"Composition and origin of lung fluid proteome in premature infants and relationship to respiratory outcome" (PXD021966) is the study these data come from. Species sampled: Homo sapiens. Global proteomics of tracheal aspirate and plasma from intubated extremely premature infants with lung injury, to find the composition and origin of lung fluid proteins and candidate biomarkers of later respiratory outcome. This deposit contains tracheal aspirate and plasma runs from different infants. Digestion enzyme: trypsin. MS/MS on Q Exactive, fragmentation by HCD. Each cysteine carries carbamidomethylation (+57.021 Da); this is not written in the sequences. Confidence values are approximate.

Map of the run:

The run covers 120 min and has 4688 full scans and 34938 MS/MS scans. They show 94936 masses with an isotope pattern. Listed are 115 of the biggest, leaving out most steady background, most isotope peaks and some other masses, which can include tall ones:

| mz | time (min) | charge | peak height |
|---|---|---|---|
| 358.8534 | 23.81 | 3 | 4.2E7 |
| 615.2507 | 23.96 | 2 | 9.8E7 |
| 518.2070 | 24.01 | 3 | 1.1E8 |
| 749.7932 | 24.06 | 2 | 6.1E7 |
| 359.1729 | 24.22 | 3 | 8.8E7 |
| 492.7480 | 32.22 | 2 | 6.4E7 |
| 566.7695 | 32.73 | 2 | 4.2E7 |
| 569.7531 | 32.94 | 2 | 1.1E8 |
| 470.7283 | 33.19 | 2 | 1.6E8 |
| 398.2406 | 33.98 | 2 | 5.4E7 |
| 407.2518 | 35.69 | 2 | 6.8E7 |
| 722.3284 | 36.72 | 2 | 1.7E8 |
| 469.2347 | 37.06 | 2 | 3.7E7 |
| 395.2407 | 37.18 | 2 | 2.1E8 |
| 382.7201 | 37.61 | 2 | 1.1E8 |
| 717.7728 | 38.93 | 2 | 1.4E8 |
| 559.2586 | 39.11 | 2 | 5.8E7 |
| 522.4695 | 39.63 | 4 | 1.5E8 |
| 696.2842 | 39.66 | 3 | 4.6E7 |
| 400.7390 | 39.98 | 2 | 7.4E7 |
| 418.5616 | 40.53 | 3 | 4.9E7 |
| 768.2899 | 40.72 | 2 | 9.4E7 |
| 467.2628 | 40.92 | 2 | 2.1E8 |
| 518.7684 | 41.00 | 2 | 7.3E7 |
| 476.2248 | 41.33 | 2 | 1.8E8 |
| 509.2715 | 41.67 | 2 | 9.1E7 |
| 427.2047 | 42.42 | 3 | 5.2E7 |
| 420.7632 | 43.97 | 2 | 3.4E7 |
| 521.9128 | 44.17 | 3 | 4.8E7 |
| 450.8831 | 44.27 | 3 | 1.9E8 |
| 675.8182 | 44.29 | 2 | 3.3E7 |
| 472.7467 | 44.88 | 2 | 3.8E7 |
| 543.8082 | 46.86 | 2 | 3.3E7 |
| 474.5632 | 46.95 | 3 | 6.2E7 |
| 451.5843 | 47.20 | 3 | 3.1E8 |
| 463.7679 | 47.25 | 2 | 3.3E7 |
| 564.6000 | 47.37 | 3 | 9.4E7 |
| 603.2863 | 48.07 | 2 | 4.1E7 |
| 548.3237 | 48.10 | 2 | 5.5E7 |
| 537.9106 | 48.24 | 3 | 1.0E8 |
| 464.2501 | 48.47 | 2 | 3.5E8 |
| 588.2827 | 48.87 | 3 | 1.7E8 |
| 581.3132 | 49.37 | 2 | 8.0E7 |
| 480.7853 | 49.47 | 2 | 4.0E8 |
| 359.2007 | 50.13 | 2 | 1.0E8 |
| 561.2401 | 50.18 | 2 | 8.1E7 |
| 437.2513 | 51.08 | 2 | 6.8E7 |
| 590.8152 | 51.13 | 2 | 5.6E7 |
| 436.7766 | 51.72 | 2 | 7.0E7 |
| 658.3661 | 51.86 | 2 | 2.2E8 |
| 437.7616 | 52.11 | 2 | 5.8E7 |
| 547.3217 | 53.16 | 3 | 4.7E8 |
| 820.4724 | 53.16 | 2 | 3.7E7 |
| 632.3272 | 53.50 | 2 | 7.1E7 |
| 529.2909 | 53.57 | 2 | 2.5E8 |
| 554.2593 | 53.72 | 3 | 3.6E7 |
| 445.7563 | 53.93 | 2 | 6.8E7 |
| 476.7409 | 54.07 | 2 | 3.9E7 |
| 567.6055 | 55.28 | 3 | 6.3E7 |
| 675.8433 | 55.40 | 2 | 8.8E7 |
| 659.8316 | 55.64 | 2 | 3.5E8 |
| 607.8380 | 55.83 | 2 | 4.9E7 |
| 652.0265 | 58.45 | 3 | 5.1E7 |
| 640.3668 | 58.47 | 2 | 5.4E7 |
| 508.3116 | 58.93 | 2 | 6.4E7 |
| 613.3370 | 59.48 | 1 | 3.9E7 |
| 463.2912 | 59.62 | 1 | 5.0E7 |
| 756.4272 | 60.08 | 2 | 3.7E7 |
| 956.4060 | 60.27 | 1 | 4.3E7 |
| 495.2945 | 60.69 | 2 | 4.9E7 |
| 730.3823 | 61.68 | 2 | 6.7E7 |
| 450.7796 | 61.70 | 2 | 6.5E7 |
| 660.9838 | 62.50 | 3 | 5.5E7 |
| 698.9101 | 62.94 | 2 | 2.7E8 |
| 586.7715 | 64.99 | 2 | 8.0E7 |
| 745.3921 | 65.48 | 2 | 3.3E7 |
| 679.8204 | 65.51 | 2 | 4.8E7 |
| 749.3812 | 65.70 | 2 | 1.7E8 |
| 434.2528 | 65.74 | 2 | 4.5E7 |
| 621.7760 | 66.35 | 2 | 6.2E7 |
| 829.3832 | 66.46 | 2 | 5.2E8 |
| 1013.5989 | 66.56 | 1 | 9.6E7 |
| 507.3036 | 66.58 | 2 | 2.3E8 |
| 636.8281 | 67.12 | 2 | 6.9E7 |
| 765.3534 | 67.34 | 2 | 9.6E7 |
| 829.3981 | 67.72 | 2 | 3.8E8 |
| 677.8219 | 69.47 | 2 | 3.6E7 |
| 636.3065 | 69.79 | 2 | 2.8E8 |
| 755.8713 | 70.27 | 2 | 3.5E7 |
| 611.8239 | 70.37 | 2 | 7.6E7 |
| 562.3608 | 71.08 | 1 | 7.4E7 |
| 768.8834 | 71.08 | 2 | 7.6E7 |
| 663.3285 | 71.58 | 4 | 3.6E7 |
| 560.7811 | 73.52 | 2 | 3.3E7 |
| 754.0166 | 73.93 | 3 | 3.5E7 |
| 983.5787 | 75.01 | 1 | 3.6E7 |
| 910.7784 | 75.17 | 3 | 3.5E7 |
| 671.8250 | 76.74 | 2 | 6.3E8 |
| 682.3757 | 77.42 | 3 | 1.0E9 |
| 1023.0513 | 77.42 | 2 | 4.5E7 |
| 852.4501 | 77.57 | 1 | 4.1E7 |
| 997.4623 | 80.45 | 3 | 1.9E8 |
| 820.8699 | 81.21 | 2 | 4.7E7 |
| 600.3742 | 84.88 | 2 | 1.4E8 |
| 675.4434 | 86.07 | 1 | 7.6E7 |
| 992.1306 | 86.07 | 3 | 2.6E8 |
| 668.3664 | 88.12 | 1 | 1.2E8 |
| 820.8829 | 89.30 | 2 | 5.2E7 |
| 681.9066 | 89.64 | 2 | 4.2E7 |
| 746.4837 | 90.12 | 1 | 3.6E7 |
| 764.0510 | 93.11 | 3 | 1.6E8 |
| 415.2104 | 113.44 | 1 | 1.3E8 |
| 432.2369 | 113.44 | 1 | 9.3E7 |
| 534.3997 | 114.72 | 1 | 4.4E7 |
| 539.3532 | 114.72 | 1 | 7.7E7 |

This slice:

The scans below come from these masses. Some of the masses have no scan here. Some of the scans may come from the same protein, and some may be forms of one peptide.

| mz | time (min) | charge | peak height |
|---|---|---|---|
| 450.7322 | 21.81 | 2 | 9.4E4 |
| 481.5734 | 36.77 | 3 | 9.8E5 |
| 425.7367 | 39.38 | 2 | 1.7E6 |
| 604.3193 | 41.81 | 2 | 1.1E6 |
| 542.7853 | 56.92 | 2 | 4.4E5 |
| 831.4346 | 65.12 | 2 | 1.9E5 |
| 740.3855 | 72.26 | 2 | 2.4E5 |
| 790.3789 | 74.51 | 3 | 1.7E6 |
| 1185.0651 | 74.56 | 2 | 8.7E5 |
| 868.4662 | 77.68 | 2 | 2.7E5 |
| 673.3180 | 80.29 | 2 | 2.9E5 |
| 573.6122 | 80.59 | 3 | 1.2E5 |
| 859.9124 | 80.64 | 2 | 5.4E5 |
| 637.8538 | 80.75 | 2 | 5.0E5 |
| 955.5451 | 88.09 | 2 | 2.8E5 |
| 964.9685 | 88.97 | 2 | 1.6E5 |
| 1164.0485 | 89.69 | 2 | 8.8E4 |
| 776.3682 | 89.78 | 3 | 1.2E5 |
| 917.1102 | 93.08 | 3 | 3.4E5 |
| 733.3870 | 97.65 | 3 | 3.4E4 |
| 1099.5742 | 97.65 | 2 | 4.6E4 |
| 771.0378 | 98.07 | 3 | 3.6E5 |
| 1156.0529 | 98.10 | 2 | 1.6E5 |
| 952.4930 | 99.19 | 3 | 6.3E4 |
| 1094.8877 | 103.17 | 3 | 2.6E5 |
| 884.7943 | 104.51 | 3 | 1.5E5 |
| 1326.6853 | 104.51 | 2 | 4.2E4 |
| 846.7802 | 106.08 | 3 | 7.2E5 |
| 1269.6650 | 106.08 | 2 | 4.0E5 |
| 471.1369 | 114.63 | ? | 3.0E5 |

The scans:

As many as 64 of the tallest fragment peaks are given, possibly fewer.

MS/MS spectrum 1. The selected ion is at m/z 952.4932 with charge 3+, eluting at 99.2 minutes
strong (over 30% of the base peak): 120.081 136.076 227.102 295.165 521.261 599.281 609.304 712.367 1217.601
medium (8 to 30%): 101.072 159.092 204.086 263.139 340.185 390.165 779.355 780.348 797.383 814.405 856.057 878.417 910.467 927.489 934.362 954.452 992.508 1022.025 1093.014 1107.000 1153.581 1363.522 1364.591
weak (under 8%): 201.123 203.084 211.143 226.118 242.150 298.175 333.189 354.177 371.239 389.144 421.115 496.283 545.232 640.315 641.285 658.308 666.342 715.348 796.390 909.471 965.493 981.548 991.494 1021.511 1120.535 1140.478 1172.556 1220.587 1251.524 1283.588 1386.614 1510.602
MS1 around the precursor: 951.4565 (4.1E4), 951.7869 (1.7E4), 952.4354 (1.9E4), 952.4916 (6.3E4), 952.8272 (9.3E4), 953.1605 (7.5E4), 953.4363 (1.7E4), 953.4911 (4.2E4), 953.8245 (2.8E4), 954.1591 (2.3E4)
Rank 1: SSQNQLGVLPLSWDIPELVNM[+15.9949]GQWK
Conf.: very likely
Marked peaks: 101.072 is Imm-Q, 159.092 is Imm-W, 298.175 is internal-PLS, 333.189 is y2, 340.185 is internal-IPE, 389.144 is internal-SWD, 545.232 is b5, 599.281 is internal-PLSWD, 609.304 is y10(2+), 640.315 is b6-H2O, 641.285 is b6-NH3, 658.308 is b6, 712.367 is internal-PLSWDI, 715.348 is b7, 779.355 is y6, 796.390 is b8-H2O, 797.383 is b8-NH3, 814.405 is b8, 878.417 is y7, 909.471 is b9-H2O, 910.467 is b9-NH3, 927.489 is b9, 991.494 is y8, 1021.511 is y17(2+), 1120.535 is y9, 1217.601 is y10

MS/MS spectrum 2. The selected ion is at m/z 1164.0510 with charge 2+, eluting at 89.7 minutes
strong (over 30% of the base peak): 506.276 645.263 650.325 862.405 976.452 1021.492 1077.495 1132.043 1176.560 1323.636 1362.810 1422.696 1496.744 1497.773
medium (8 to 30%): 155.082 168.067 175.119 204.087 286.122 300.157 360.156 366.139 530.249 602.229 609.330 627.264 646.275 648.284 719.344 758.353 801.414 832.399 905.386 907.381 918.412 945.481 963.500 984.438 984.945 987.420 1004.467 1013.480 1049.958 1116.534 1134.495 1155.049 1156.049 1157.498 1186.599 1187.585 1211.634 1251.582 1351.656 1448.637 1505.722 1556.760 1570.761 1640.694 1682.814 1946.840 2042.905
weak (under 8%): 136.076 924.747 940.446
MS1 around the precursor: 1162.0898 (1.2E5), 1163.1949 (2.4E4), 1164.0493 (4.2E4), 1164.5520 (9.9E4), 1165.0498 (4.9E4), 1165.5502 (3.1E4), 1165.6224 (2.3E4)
Rank 1: PGMPFDLM[+15.9949]VFVTNPDGSPAYR
Conf.: near certain
Marked peaks: 136.076 is Imm-Y, 155.082 is b2, 175.119 is y1, 286.122 is b3, 360.156 is internal-PFD, 506.276 is y4, 530.249 is b5, 627.264 is b6-H2O, 645.263 is b6, 650.325 is y6, 719.344 is internal-PFDLM[+15.9949]V, 758.353 is b7, 862.405 is y8, 905.386 is b8, 976.452 is y9, 1004.467 is b9, 1021.492 is y18(2+), 1077.495 is y10, 1132.043 is parent-CH4SO(2+), 1155.049 is parent-H2O(2+), 1176.560 is y11, 1186.599 is b11-CH4SO, 1323.636 is y12, 1351.656 is b12, 1422.696 is y13, 1448.637 is b13-NH3, 1682.814 is y15

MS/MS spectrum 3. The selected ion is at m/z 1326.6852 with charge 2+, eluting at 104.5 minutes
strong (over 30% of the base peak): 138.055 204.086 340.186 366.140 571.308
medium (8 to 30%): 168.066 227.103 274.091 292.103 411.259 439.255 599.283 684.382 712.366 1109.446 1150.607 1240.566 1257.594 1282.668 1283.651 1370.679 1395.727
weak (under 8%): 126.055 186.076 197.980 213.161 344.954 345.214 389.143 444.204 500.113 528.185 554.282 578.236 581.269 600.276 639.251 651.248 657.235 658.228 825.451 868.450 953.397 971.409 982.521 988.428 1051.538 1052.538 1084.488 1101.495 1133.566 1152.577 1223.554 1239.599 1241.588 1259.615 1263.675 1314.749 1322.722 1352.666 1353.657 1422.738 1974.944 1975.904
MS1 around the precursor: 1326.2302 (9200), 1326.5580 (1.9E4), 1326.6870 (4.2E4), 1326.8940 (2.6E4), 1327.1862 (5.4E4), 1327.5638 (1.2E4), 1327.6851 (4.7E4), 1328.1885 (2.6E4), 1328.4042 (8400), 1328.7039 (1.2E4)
Rank 1: QDSLSSQNQLGVLPLSWDIPELVN
Conf.: very likely
Marked peaks: 340.186 is internal-IPE, 345.214 is y3, 389.143 is internal-SWD, 411.259 is internal-LPLS, 444.204 is b4, 554.282 is y5-NH3, 571.308 is y5, 684.382 is y6, 971.409 is b9-NH3, 988.428 is b9, 1084.488 is b10-NH3, 1101.495 is b10, 1239.599 is b12-H2O, 1240.566 is b12-NH3, 1257.594 is b12, 1282.668 is y11, 1352.666 is b13-H2O, 1353.657 is b13-NH3, 1370.679 is b13, 1395.727 is y12

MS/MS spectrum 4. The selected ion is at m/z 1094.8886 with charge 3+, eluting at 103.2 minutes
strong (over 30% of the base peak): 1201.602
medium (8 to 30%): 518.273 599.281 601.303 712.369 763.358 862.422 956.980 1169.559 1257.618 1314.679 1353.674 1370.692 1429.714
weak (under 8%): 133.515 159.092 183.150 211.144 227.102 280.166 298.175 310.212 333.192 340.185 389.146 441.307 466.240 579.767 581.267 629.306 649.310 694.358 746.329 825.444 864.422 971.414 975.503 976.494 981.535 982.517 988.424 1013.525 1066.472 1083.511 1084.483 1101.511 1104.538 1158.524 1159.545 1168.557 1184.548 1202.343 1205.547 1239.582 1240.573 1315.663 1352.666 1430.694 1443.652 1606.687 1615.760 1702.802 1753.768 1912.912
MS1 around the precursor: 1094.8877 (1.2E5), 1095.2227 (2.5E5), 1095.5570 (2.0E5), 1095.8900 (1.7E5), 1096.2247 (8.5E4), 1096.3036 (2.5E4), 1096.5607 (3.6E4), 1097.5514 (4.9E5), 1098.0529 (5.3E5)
Compared with scan 3, this peptide measures about 630.29 Da heavier. The peaks in common include scan 3's b9, b10, b12 and b13. Moved by the same mass: that scan's y3 to 975.503 (y8 here), y5 to 1201.602 (y10 here), y6 to 1314.679 (y11 here).
Rank 1: QDSLSSQNQLGVLPLSWDIPELVNMGQWK
Conf.: near certain
Marked peaks: 159.092 is Imm-W, 183.150 is internal-LP-CO, 211.144 is internal-LP, 227.102 is internal-PE, 280.166 is internal-PLS-H2O, 298.175 is internal-PLS, 310.212 is internal-VLP, 333.192 is y2, 340.185 is internal-IPE, 389.146 is internal-SWD, 518.273 is y4, 599.281 is internal-PLSWD, 601.303 is y10(2+), 649.310 is y5, 712.369 is internal-PLSWDI, 746.329 is b7, 763.358 is y6, 862.422 is y7, 956.980 is y16(2+), 971.414 is b9-NH3, 975.503 is y8, 988.424 is b9, 1013.525 is y17(2+), 1083.511 is b10-H2O, 1084.483 is b10-NH3, 1101.511 is b10, 1104.538 is y9, 1158.524 is b11, 1201.602 is y10, 1239.582 is b12-H2O, 1240.573 is b12-NH3, 1257.618 is b12, 1314.679 is y11, 1352.666 is b13-H2O, 1353.674 is b13-NH3, 1370.692 is b13, 1429.714 is y12, 1702.802 is y14

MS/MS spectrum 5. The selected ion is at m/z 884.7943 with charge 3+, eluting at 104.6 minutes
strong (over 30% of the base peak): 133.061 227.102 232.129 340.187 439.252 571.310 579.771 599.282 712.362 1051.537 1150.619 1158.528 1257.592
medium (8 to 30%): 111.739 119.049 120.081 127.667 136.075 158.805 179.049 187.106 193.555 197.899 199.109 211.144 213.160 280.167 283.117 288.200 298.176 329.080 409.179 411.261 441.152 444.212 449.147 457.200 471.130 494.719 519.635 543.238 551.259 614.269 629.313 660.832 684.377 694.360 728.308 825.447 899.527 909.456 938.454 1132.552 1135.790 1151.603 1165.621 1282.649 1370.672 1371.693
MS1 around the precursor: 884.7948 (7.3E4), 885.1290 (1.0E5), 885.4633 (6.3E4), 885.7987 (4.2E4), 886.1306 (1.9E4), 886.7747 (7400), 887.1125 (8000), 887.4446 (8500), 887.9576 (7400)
Same neutral mass as scan 3, at another charge and at about the same time. Recurring here: that scan's b4, b12, b13, y5, y6 and y11.
Rank 1: QDSLSSQNQLGVLPLSWDIPELVN
Conf.: very likely
Marked peaks: 133.061 is y1, 232.129 is y2, 280.167 is internal-PLS-H2O, 298.176 is internal-PLS, 340.187 is internal-IPE, 411.261 is internal-LPLS, 439.252 is internal-PELV, 444.212 is b4, 571.310 is y5, 599.282 is internal-PLSWD, 684.377 is y6, 712.362 is internal-PLSWDI, 728.308 is b7-H2O, 1158.528 is b11, 1257.592 is b12, 1282.649 is y11, 1370.672 is b13

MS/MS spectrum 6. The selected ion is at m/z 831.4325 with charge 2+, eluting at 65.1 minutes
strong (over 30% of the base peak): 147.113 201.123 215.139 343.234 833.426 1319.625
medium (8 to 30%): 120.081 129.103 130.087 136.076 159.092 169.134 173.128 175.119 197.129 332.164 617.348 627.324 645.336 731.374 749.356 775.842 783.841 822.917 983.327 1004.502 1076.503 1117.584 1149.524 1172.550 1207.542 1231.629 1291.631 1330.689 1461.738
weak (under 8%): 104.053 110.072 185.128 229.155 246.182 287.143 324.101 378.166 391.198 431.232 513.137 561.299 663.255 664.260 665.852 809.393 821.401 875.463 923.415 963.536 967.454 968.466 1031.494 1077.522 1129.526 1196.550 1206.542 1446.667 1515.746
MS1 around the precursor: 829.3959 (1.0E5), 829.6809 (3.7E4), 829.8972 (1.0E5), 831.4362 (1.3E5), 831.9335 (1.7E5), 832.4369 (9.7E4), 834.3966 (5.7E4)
Rank 1: TVMVNIENPEGIPVK plus a sodium ion in place of a proton (+21.982 Da), site not determined
Conf.: very likely
Marked peaks: 104.053 is Imm-M, 129.103 is y1-H2O, 130.087 is y1-NH3, 147.113 is y1, 169.134 is internal-PV-CO, 173.128 is a2, 197.129 is internal-PV, 201.123 is b2, 229.155 is y2-NH3, 246.182 is y2, 332.164 is b3, 343.234 is y3, 431.232 is b4, 665.852 is y12(2+), 731.374 is y13(2+), 822.917 is parent-NH3(2+), 875.463 is y8, 1004.502 is y9, 1117.584 is y10, 1149.524 is b10, 1206.542 is b11, 1231.629 is y11, 1291.631 is a12, 1319.625 is b12, 1330.689 is y12, 1461.738 is y13, 1515.746 is b14

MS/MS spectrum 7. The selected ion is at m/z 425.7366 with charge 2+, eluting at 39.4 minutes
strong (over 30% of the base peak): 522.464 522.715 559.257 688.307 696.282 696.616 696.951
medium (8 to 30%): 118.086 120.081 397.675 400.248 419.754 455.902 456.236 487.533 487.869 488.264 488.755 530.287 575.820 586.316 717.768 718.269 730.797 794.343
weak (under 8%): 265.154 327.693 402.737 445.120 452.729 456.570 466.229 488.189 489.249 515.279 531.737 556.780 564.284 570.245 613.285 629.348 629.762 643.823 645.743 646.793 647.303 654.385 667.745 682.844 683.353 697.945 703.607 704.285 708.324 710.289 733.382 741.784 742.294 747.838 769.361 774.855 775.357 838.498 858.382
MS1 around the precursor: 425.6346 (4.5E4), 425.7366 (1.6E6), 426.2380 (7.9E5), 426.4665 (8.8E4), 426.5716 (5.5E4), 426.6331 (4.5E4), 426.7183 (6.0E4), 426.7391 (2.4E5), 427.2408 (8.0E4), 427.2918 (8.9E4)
Rank 1: no reliable match

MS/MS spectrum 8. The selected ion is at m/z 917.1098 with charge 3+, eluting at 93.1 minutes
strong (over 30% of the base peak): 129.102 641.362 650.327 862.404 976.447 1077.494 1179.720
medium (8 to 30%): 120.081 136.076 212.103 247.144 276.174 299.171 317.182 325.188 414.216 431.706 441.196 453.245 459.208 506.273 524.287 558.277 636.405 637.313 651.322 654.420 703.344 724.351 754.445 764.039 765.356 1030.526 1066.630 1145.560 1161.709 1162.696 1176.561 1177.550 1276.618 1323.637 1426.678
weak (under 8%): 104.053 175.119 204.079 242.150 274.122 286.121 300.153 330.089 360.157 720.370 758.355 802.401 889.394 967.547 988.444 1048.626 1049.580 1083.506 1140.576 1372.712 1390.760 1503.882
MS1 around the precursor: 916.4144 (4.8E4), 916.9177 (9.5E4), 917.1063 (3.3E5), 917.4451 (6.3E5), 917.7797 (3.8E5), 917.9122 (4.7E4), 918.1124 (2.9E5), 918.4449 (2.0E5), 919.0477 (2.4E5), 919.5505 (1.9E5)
Compared with scan 2, the neutral mass is about 422.22 Da heavier. Recurring here: scan 2's y1, y4, y6, y8, y9, y10, y11 and y12. Moved by the same mass: scan 2's b9 to 1426.678 (b12 here).
Rank 1: YFKPGMPFDLMVFVTNPDGSPAYR
Conf.: very likely
Marked peaks: 104.053 is Imm-M, 120.081 is Imm-F, 136.076 is Imm-Y, 175.119 is y1, 212.103 is internal-NP, 247.144 is internal-VF, 286.121 is internal-PGM, 360.157 is internal-PFD, 414.216 is internal-KPGM, 431.706 is y8(2+), 506.273 is y4, 650.327 is y6, 703.344 is y13-NH3(2+), 724.351 is b6, 765.356 is y7, 862.404 is y8, 976.447 is y9, 1077.494 is y10, 1083.506 is b9, 1176.561 is y11, 1323.637 is y12, 1426.678 is b12

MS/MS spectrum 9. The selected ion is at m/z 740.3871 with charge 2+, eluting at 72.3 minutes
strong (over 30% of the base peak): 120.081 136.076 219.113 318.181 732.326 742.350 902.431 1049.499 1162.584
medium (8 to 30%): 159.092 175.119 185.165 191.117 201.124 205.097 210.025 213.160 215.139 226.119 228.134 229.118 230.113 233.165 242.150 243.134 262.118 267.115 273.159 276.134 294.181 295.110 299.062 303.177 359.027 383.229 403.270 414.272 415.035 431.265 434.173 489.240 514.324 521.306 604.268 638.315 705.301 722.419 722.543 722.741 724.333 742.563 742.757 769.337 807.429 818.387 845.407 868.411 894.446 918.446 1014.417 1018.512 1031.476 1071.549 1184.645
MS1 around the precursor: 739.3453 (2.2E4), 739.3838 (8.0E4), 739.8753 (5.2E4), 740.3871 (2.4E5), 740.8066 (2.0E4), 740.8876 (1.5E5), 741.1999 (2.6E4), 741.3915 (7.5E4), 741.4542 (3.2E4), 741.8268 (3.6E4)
Rank 1: AFVIFGIQDGEQR
Conf.: near certain
Marked peaks: 120.081 is Imm-F, 175.119 is y1, 185.165 is internal-VI-CO, 191.117 is a2, 205.097 is internal-FG, 213.160 is internal-VI, 219.113 is b2, 242.150 is internal-IQ, 303.177 is y2, 318.181 is b3, 403.270 is a4, 431.265 is b4, 489.240 is y4, 604.268 is y5, 732.326 is y6, 845.407 is y7, 902.431 is y8, 1049.499 is y9, 1162.584 is y10

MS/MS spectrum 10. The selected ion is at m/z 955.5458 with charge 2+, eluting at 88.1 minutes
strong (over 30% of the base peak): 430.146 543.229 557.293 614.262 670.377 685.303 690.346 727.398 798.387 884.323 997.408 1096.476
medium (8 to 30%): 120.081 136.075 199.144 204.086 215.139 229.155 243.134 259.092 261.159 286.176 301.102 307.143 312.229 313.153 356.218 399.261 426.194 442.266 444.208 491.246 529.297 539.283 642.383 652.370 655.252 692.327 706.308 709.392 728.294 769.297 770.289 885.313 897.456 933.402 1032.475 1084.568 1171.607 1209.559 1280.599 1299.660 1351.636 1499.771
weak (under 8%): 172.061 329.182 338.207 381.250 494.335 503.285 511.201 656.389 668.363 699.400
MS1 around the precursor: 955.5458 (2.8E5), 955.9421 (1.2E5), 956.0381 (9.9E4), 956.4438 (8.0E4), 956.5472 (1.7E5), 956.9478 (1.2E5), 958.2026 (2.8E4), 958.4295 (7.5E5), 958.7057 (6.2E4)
Rank 1: VVLVSLQSGYLFIQTDK
Conf.: very likely
Marked peaks: 120.081 is Imm-F, 136.075 is Imm-Y, 199.144 is b2, 312.229 is b3, 491.246 is y4, 1084.568 is y9, 1171.607 is y10, 1299.660 is y11, 1499.771 is y13

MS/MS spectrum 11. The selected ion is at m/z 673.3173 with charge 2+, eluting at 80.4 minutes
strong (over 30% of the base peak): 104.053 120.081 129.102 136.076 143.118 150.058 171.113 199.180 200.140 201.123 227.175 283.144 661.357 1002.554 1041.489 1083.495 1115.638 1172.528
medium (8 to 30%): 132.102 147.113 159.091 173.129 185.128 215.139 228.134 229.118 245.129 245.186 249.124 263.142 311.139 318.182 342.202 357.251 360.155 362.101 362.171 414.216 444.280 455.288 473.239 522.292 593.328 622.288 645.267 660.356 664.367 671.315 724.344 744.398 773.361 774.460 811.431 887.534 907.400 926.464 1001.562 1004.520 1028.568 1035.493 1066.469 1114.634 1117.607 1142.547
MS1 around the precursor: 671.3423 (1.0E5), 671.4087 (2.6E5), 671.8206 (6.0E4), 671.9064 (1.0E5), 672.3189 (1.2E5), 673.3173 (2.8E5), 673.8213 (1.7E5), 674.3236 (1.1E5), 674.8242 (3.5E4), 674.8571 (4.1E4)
Rank 1: YFKPGMPFDLM
Conf.: near certain
Marked peaks: 104.053 is Imm-M, 120.081 is Imm-F, 136.076 is Imm-Y, 150.058 is y1, 245.129 is y2-H2O, 263.142 is y2, 283.144 is a2, 311.139 is b2, 360.155 is y3-H2O, 414.216 is internal-KPGM, 473.239 is internal-PFDL, 622.288 is y5, 645.267 is internal-PGMPFD, 724.344 is b6, 907.400 is y8, 1035.493 is y9, 1066.469 is b9-NH3, 1083.495 is b9

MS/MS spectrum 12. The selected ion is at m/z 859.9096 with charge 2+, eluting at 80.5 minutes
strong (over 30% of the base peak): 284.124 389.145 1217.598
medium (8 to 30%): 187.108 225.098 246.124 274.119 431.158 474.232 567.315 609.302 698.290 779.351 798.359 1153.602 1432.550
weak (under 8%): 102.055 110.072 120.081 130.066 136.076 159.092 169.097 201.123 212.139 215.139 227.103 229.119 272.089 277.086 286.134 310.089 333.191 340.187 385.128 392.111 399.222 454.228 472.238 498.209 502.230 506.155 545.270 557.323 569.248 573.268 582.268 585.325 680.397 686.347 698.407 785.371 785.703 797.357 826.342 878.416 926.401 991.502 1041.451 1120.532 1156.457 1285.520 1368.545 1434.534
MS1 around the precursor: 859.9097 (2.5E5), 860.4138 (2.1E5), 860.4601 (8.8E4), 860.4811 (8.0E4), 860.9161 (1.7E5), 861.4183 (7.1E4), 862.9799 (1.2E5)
Relative to scan 1, the neutral mass is about 1136.65 Da lighter. The peaks in common include scan 1's y2, y6, y7, y8, y9, y10 and y10(2+).
Rank 1: SWDIPELVNM[+15.9949]GQWK
Conf.: near certain
Marked peaks: 102.055 is Imm-E, 159.092 is Imm-W, 201.123 is internal-DI-CO, 227.103 is internal-PE, 229.119 is internal-DI, 246.124 is a2, 274.119 is b2, 333.191 is y2, 340.187 is internal-IPE, 389.145 is b3, 474.232 is a4, 502.230 is b4, 609.302 is y10(2+), 779.351 is y6, 878.416 is y7, 991.502 is y8, 1120.532 is y9, 1153.602 is y10-CH4SO, 1217.598 is y10

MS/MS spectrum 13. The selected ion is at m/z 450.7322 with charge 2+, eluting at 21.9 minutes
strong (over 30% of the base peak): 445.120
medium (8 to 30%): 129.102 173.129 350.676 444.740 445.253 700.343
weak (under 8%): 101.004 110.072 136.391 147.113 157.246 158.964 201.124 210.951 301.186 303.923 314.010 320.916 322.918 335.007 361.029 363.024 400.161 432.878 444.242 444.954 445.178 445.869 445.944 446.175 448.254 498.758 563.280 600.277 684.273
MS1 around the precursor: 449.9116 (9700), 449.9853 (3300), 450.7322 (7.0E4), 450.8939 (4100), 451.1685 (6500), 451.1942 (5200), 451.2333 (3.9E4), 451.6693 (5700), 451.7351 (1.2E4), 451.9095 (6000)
Rank 1: TVHDFPGK
Conf.: near certain
Marked peaks: 110.072 is Imm-H, 129.102 is y1-H2O, 147.113 is y1, 173.129 is a2, 201.124 is b2, 301.186 is y3, 350.676 is y6(2+), 400.161 is internal-HDF, 448.254 is y4, 563.280 is y5, 600.277 is b5, 700.343 is y6

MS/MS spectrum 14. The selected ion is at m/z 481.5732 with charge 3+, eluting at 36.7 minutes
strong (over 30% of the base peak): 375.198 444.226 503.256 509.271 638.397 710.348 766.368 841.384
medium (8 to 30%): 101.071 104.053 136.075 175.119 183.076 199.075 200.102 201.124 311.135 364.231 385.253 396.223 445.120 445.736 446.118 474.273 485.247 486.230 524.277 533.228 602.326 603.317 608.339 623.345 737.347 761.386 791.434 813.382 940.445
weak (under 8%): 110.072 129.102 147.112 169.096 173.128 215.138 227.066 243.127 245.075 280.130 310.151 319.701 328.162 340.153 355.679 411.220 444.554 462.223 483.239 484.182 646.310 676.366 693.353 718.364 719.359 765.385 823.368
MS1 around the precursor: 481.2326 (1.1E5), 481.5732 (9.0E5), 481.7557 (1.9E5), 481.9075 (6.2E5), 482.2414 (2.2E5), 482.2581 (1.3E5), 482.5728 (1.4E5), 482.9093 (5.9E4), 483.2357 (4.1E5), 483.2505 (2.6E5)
Rank 1: ILHSGSDMVQAER
Conf.: near certain
Marked peaks: 101.071 is Imm-Q, 104.053 is Imm-M, 110.072 is Imm-H, 175.119 is y1, 243.127 is y4-H2O(2+), 355.679 is b7(2+), 364.231 is b3, 375.198 is y3, 485.247 is y4-H2O, 486.230 is y4-NH3, 503.256 is y4, 602.326 is y5, 710.348 is b7, 823.368 is b8-H2O, 841.384 is b8, 940.445 is b9

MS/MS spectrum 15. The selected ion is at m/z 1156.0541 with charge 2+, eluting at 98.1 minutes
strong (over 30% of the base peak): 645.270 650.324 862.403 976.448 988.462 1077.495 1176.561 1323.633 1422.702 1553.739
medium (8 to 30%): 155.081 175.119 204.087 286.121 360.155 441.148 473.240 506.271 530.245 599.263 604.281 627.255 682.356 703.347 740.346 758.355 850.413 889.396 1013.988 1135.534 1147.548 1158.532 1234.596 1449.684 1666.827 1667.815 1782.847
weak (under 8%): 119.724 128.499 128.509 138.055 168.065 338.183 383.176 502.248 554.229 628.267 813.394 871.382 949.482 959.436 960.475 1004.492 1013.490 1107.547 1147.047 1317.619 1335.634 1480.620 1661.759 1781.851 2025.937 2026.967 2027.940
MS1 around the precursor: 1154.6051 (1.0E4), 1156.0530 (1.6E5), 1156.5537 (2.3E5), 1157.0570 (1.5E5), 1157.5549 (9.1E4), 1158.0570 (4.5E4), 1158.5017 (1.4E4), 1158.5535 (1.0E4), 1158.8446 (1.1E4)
Against scan 2, the neutral mass is about 15.99 Da lighter. The peaks in common include scan 2's y4, y6, y8, y9, y10, y11, y12 and y13. Moved by the same mass, divided by the ion's charge: that scan's b8 to 889.396, b9 to 988.462, b12 to 1335.634, y15 to 1666.827, y18(2+) to 1013.490.
Rank 1: PGMPFDLMVFVTNPDGSPAYR
Conf.: near certain
Marked peaks: 155.081 is b2, 175.119 is y1, 286.121 is b3, 338.183 is y2, 360.155 is internal-PFD, 383.176 is b4, 473.240 is internal-PFDL, 502.248 is a5, 506.271 is y4, 530.245 is b5, 604.281 is internal-PFDLM, 627.255 is b6-H2O, 645.270 is b6, 650.324 is y6, 703.347 is y13-NH3(2+), 740.346 is b7-H2O, 758.355 is b7, 862.403 is y8, 871.382 is b8-H2O, 889.396 is b8, 976.448 is y9, 988.462 is b9, 1004.492 is y18-H2O(2+), 1013.490 is y18(2+), 1013.988 is y18(2+) 13C, 1077.495 is y10, 1135.534 is b10, 1147.047 is parent-H2O(2+), 1147.548 is parent-NH3(2+), 1176.561 is y11, 1234.596 is b11, 1317.619 is b12-H2O, 1323.633 is y12, 1335.634 is b12, 1422.702 is y13, 1449.684 is b13, 1553.739 is y14, 1661.759 is b15, 1666.827 is y15, 1781.851 is y16, 1782.847 is y16 13C

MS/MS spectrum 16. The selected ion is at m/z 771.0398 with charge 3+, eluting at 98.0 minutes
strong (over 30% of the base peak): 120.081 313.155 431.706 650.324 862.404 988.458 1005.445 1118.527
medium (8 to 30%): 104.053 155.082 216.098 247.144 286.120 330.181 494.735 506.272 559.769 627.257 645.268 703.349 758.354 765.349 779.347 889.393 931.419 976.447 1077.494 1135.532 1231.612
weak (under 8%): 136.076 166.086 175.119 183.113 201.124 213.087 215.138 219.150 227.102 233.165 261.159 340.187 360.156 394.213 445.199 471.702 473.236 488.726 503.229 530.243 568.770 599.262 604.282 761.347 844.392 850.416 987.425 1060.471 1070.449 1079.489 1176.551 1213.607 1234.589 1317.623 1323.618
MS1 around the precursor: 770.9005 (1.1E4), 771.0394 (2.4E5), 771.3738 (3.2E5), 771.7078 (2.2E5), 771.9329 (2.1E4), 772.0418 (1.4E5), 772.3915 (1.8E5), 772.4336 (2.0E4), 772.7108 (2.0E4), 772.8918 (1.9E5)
Same neutral mass as scan 15, at another charge and at about the same time. The peaks in common include that scan's y1, y4, y6, y8, y9, y10, y11 and y12.
Rank 1: PGMPFDLMVFVTNPDGSPAYR
Conf.: near certain
Marked peaks: 104.053 is Imm-M, 120.081 is Imm-F, 136.076 is Imm-Y, 155.082 is b2, 175.119 is y1, 183.113 is internal-VT-H2O, 201.124 is internal-VT, 213.087 is internal-PD, 216.098 is internal-TN, 219.150 is internal-VF-CO, 247.144 is internal-VF, 286.120 is b3, 360.156 is internal-PFD, 431.706 is y8(2+), 473.236 is internal-PFDL, 488.726 is y9(2+), 506.272 is y4, 530.243 is b5, 604.282 is internal-PFDLM, 627.257 is b6-H2O, 645.268 is b6, 650.324 is y6, 703.349 is y13-NH3(2+), 758.354 is b7, 765.349 is y7, 844.392 is y8-H2O, 862.404 is y8, 889.393 is b8, 976.447 is y9, 988.458 is b9, 1060.471 is y10-NH3, 1077.494 is y10, 1135.532 is b10, 1176.551 is y11, 1234.589 is b11, 1317.623 is b12-H2O, 1323.618 is y12

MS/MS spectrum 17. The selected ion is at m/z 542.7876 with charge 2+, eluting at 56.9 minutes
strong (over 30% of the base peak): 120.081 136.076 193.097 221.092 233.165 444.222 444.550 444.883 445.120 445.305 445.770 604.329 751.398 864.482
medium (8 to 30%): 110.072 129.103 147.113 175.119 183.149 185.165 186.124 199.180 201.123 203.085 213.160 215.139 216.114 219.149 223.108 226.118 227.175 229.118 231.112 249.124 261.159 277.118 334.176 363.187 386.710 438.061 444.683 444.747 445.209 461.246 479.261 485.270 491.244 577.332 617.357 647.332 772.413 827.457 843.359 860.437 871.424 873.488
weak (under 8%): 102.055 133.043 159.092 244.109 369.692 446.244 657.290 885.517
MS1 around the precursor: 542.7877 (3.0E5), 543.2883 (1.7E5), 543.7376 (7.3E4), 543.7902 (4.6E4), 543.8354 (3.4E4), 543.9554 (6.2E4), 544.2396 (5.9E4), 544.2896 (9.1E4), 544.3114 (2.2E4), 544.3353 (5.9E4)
Rank 1: GYLFIQTDK
Conf.: near certain
Marked peaks: 120.081 is Imm-F, 129.103 is y1-H2O, 136.076 is Imm-Y, 147.113 is y1, 193.097 is a2, 221.092 is b2, 334.176 is b3, 363.187 is y3, 491.244 is y4, 604.329 is y5, 751.398 is y6, 864.482 is y7

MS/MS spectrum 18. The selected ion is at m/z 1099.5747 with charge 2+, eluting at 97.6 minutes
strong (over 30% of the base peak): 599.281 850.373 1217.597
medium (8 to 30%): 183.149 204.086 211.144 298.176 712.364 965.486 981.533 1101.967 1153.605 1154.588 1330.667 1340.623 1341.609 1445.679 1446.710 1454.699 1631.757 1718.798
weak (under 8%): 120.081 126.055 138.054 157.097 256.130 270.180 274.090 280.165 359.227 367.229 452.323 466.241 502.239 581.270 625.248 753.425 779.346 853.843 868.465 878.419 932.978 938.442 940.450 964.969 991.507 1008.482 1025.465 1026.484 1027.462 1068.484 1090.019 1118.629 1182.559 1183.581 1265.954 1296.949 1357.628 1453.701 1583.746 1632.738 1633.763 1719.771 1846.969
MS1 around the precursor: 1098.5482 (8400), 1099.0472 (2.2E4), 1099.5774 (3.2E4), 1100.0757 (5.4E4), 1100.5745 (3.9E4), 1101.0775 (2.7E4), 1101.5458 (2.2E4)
Against scan 12, the neutral mass is about 479.33 Da heavier. Shared peaks include scan 12's y6, y7, y8 and y10. Moved by the same mass: that scan's b3 to 868.465 (b8 here).
Rank 1: GVLPLSWDIPELVNM[+15.9949]GQWK
Conf.: near certain
Marked peaks: 157.097 is b2, 270.180 is b3, 280.165 is internal-PLS-H2O, 298.176 is internal-PLS, 367.229 is b4, 599.281 is internal-PLSWD, 712.364 is internal-PLSWDI, 753.425 is b7, 779.346 is y6, 868.465 is b8, 878.419 is y7, 932.978 is y16-CH4SO(2+), 964.969 is y16(2+), 981.533 is b9, 991.507 is y8, 1217.597 is y10, 1330.667 is y11, 1445.679 is y12, 1631.757 is y13, 1718.798 is y14

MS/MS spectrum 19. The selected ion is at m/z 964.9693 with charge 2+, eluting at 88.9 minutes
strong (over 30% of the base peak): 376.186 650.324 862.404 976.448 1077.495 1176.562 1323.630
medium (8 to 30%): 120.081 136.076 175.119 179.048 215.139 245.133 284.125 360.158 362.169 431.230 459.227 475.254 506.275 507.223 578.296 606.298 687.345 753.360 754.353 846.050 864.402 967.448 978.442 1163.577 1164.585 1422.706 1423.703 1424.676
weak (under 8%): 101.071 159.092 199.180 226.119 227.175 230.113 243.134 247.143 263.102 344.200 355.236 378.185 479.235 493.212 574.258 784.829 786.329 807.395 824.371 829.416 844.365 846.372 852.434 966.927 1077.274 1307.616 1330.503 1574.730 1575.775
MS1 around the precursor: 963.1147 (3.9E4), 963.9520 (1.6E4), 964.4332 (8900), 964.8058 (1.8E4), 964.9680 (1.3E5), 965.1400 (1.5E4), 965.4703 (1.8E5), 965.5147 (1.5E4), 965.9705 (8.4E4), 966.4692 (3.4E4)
Relative to scan 15, the neutral mass is about 382.17 Da lighter. Shared peaks include scan 15's y4, y6, y8, y9, y10, y11, y12 and y13. Moved by the same mass: scan 15's b6 to 263.102 (b2 here), b7 to 376.186 (b3 here), b8 to 507.223 (b4 here), b9 to 606.298 (b5 here), b10 to 753.360 (b6 here).
Rank 1: FDLMVFVTNPDGSPAYR
Conf.: near certain
Marked peaks: 120.081 is Imm-F, 136.076 is Imm-Y, 175.119 is y1, 245.133 is internal-LM, 247.143 is internal-VF, 263.102 is b2, 344.200 is internal-LMV, 360.158 is internal-DLM, 376.186 is b3, 378.185 is internal-MVF, 459.227 is internal-DLMV, 479.235 is a4, 506.275 is y4, 507.223 is b4, 578.296 is a5, 606.298 is b5, 650.324 is y6, 753.360 is b6, 852.434 is b7, 862.404 is y8, 976.448 is y9, 1077.495 is y10, 1164.585 is b10, 1176.562 is y11, 1323.630 is y12, 1422.706 is y13, 1423.703 is y13 13C, 1574.730 is b15-NH3

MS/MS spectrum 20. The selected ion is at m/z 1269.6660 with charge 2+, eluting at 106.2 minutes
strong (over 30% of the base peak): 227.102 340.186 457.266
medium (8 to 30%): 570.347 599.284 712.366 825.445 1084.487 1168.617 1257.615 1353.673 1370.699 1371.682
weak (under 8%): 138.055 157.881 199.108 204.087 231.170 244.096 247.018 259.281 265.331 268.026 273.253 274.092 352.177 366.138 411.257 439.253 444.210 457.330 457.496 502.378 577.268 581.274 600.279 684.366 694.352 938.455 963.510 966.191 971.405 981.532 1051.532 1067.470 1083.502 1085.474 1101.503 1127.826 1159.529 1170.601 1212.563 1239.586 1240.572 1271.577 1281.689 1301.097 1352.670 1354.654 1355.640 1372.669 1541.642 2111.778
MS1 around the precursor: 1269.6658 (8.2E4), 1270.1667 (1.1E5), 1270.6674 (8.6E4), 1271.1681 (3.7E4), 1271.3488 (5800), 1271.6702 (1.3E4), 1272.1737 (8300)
Relative to scan 3, this peptide measures about 114.04 Da lighter. Shared peaks include scan 3's b4, b10, b12 and b13. Shifted by that mass: that scan's y3 to 231.170 (y2 here), y5 to 457.266 (y4 here), y6 to 570.347 (y5 here), y11 to 1168.617 (y10 here), y12 to 1281.689 (y11 here).
Rank 1: QDSLSSQNQLGVLPLSWDIPELV
Conf.: very likely
Marked peaks: 199.108 is internal-PE-CO, 227.102 is internal-PE, 231.170 is y2, 244.096 is b2, 340.186 is internal-IPE, 411.257 is internal-LPLS, 439.253 is y4-H2O, 444.210 is b4, 457.266 is y4, 570.347 is y5, 599.284 is internal-PLSWD, 712.366 is internal-PLSWDI, 971.405 is b9-NH3, 1083.502 is b10-H2O, 1084.487 is b10-NH3, 1101.503 is b10, 1168.617 is y10, 1239.586 is b12-H2O, 1240.572 is b12-NH3, 1257.615 is b12, 1281.689 is y11, 1352.670 is b13-H2O, 1353.673 is b13-NH3, 1370.699 is b13

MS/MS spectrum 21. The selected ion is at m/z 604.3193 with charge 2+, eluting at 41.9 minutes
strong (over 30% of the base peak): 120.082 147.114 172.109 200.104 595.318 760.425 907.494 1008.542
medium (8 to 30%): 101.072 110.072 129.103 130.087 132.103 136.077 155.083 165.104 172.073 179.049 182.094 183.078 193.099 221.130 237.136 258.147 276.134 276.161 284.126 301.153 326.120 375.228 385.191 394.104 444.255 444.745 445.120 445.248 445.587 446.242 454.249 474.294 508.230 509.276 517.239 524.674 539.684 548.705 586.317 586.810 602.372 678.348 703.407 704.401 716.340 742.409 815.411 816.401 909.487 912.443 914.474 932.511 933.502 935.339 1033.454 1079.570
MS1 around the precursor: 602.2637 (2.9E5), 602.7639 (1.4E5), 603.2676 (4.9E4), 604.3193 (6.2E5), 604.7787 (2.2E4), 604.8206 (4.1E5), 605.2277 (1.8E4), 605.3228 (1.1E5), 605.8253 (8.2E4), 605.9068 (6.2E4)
Rank 1: QATFGTQVVEK
Conf.: near certain
Marked peaks: 101.072 is a1, 120.082 is Imm-F, 129.103 is y1-H2O, 130.087 is y1-NH3, 147.114 is y1, 172.109 is a2, 182.094 is b2-H2O, 183.078 is b2-NH3, 200.104 is b2, 258.147 is y2-H2O, 276.161 is y2, 284.126 is b3-NH3, 301.153 is b3, 375.228 is y3, 445.248 is y8-H2O(2+), 454.249 is y8(2+), 474.294 is y4, 595.318 is parent-H2O(2+), 703.407 is y6, 716.340 is b7-H2O, 742.409 is y7-H2O, 760.425 is y7, 815.411 is b8-H2O, 816.401 is b8-NH3, 907.494 is y8, 914.474 is b9-H2O, 1008.542 is y9, 1079.570 is y10

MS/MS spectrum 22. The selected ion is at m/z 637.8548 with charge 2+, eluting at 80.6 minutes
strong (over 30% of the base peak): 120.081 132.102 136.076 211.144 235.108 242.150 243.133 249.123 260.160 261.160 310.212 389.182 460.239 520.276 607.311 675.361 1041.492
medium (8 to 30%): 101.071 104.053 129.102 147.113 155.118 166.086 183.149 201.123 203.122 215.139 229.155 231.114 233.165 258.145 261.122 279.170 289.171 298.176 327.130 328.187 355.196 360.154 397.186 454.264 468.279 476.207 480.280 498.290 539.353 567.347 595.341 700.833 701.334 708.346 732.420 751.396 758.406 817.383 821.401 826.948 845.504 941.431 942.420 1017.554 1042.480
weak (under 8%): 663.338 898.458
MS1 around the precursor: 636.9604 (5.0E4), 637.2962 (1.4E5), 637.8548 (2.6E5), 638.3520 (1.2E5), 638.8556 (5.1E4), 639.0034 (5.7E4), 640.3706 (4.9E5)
Rank 1: SGIPIVTSPYQI
Conf.: near certain
Marked peaks: 101.071 is Imm-Q, 132.102 is y1, 136.076 is Imm-Y, 242.150 is y2-H2O, 243.133 is y2-NH3, 258.145 is b3, 260.160 is y2, 310.212 is internal-PIV, 355.196 is b4, 389.182 is internal-PYQ, 468.279 is b5, 498.290 is internal-PIVTS, 520.276 is y4, 539.353 is a6, 567.347 is b6, 595.341 is internal-PIVTSP, 607.311 is y5, 708.346 is y6, 1017.554 is y9

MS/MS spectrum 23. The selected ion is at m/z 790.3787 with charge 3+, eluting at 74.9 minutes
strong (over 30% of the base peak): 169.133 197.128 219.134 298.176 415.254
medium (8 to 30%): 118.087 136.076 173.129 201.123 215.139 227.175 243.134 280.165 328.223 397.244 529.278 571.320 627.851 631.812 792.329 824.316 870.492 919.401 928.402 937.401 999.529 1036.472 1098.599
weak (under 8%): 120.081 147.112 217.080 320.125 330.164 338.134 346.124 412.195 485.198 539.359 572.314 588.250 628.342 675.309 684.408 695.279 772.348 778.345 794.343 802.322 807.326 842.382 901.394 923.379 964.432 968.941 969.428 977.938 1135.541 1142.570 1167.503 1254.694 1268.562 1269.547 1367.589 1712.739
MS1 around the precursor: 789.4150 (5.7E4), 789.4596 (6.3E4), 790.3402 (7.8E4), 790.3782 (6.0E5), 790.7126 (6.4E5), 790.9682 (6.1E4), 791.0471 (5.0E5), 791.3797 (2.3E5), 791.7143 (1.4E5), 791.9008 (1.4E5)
Rank 1: LESEETMVLEAHDAQGDVPVTV
Conf.: very likely
Marked peaks: 118.087 is y1, 169.133 is internal-VP-CO, 197.128 is internal-VP, 201.123 is y2-H2O, 215.139 is a2, 217.080 is internal-ES, 219.134 is y2, 243.134 is b2, 280.165 is internal-PVT-H2O, 298.176 is internal-PVT, 330.164 is b3, 346.124 is internal-ESE, 397.244 is y4-H2O, 415.254 is y4, 588.250 is b5, 778.345 is b14(2+), 802.322 is b7-H2O, 842.382 is b15(2+), 901.394 is b8-H2O, 919.401 is b8, 928.402 is b17(2+), 968.941 is b18-H2O(2+), 969.428 is b18-NH3(2+), 977.938 is b18(2+)

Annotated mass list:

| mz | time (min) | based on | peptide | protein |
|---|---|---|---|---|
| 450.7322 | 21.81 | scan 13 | TVHDFPGK | C3 |
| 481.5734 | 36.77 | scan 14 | ILHSGSDMVQAER | C3 |
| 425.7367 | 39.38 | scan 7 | unknown | - |
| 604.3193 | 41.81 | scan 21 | QATFGTQVVEK | C3 |
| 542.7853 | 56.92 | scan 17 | GYLFIQTDK | C3 |
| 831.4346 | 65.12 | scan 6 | TVMVNIENPEGIPVK + a sodium ion in place of a proton (+21.982 Da) (site open) | C3 |
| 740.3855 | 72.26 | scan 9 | AFVIFGIQDGEQR | C3 |
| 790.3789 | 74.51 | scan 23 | LESEETMVLEAHDAQGDVPVTV | C3 |
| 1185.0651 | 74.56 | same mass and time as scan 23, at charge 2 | LESEETMVLEAHDAQGDVPVTV | C3 |
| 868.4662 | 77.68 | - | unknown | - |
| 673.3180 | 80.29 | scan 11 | YFKPGMPFDLM | C3 |
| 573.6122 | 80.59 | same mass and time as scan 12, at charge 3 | SWDIPELVNM[+15.9949]GQWK | C3 |
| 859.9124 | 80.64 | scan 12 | SWDIPELVNM[+15.9949]GQWK | C3 |
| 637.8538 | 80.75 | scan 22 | SGIPIVTSPYQI | C3 |
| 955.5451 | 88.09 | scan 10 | VVLVSLQSGYLFIQTDK | C3 |
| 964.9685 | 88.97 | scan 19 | FDLMVFVTNPDGSPAYR | C3 |
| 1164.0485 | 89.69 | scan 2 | PGMPFDLM[+15.9949]VFVTNPDGSPAYR | C3 |
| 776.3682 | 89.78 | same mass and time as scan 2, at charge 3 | PGMPFDLM[+15.9949]VFVTNPDGSPAYR | C3 |
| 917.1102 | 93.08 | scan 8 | YFKPGMPFDLMVFVTNPDGSPAYR | C3 |
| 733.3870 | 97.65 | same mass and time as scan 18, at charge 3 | GVLPLSWDIPELVNM[+15.9949]GQWK | C3 |
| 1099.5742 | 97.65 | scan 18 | GVLPLSWDIPELVNM[+15.9949]GQWK | C3 |
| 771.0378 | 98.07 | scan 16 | PGMPFDLMVFVTNPDGSPAYR | C3 |
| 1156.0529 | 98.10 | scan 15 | PGMPFDLMVFVTNPDGSPAYR | C3 |
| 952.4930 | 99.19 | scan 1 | SSQNQLGVLPLSWDIPELVNM[+15.9949]GQWK | C3 |
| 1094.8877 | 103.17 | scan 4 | QDSLSSQNQLGVLPLSWDIPELVNMGQWK | C3 |
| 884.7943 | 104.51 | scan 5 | QDSLSSQNQLGVLPLSWDIPELVN | C3 |
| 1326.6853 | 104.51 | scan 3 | QDSLSSQNQLGVLPLSWDIPELVN | C3 |
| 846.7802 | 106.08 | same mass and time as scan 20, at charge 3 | QDSLSSQNQLGVLPLSWDIPELV | C3 |
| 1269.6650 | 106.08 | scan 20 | QDSLSSQNQLGVLPLSWDIPELV | C3 |
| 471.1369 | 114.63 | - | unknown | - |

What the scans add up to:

- Scans 1, 2, 3, 4, 5, 6, 8, 9, 10, 11, 12, 13, 14, 15, 16, 17, 18, 19, 20, 21, 22 and 23: 19 peptides of Complement C3 (C3, P01024). These scans cover residues 36-65, 109-136, 162-205, 269-281, 331-355 and 363-386 of its 1663 residues.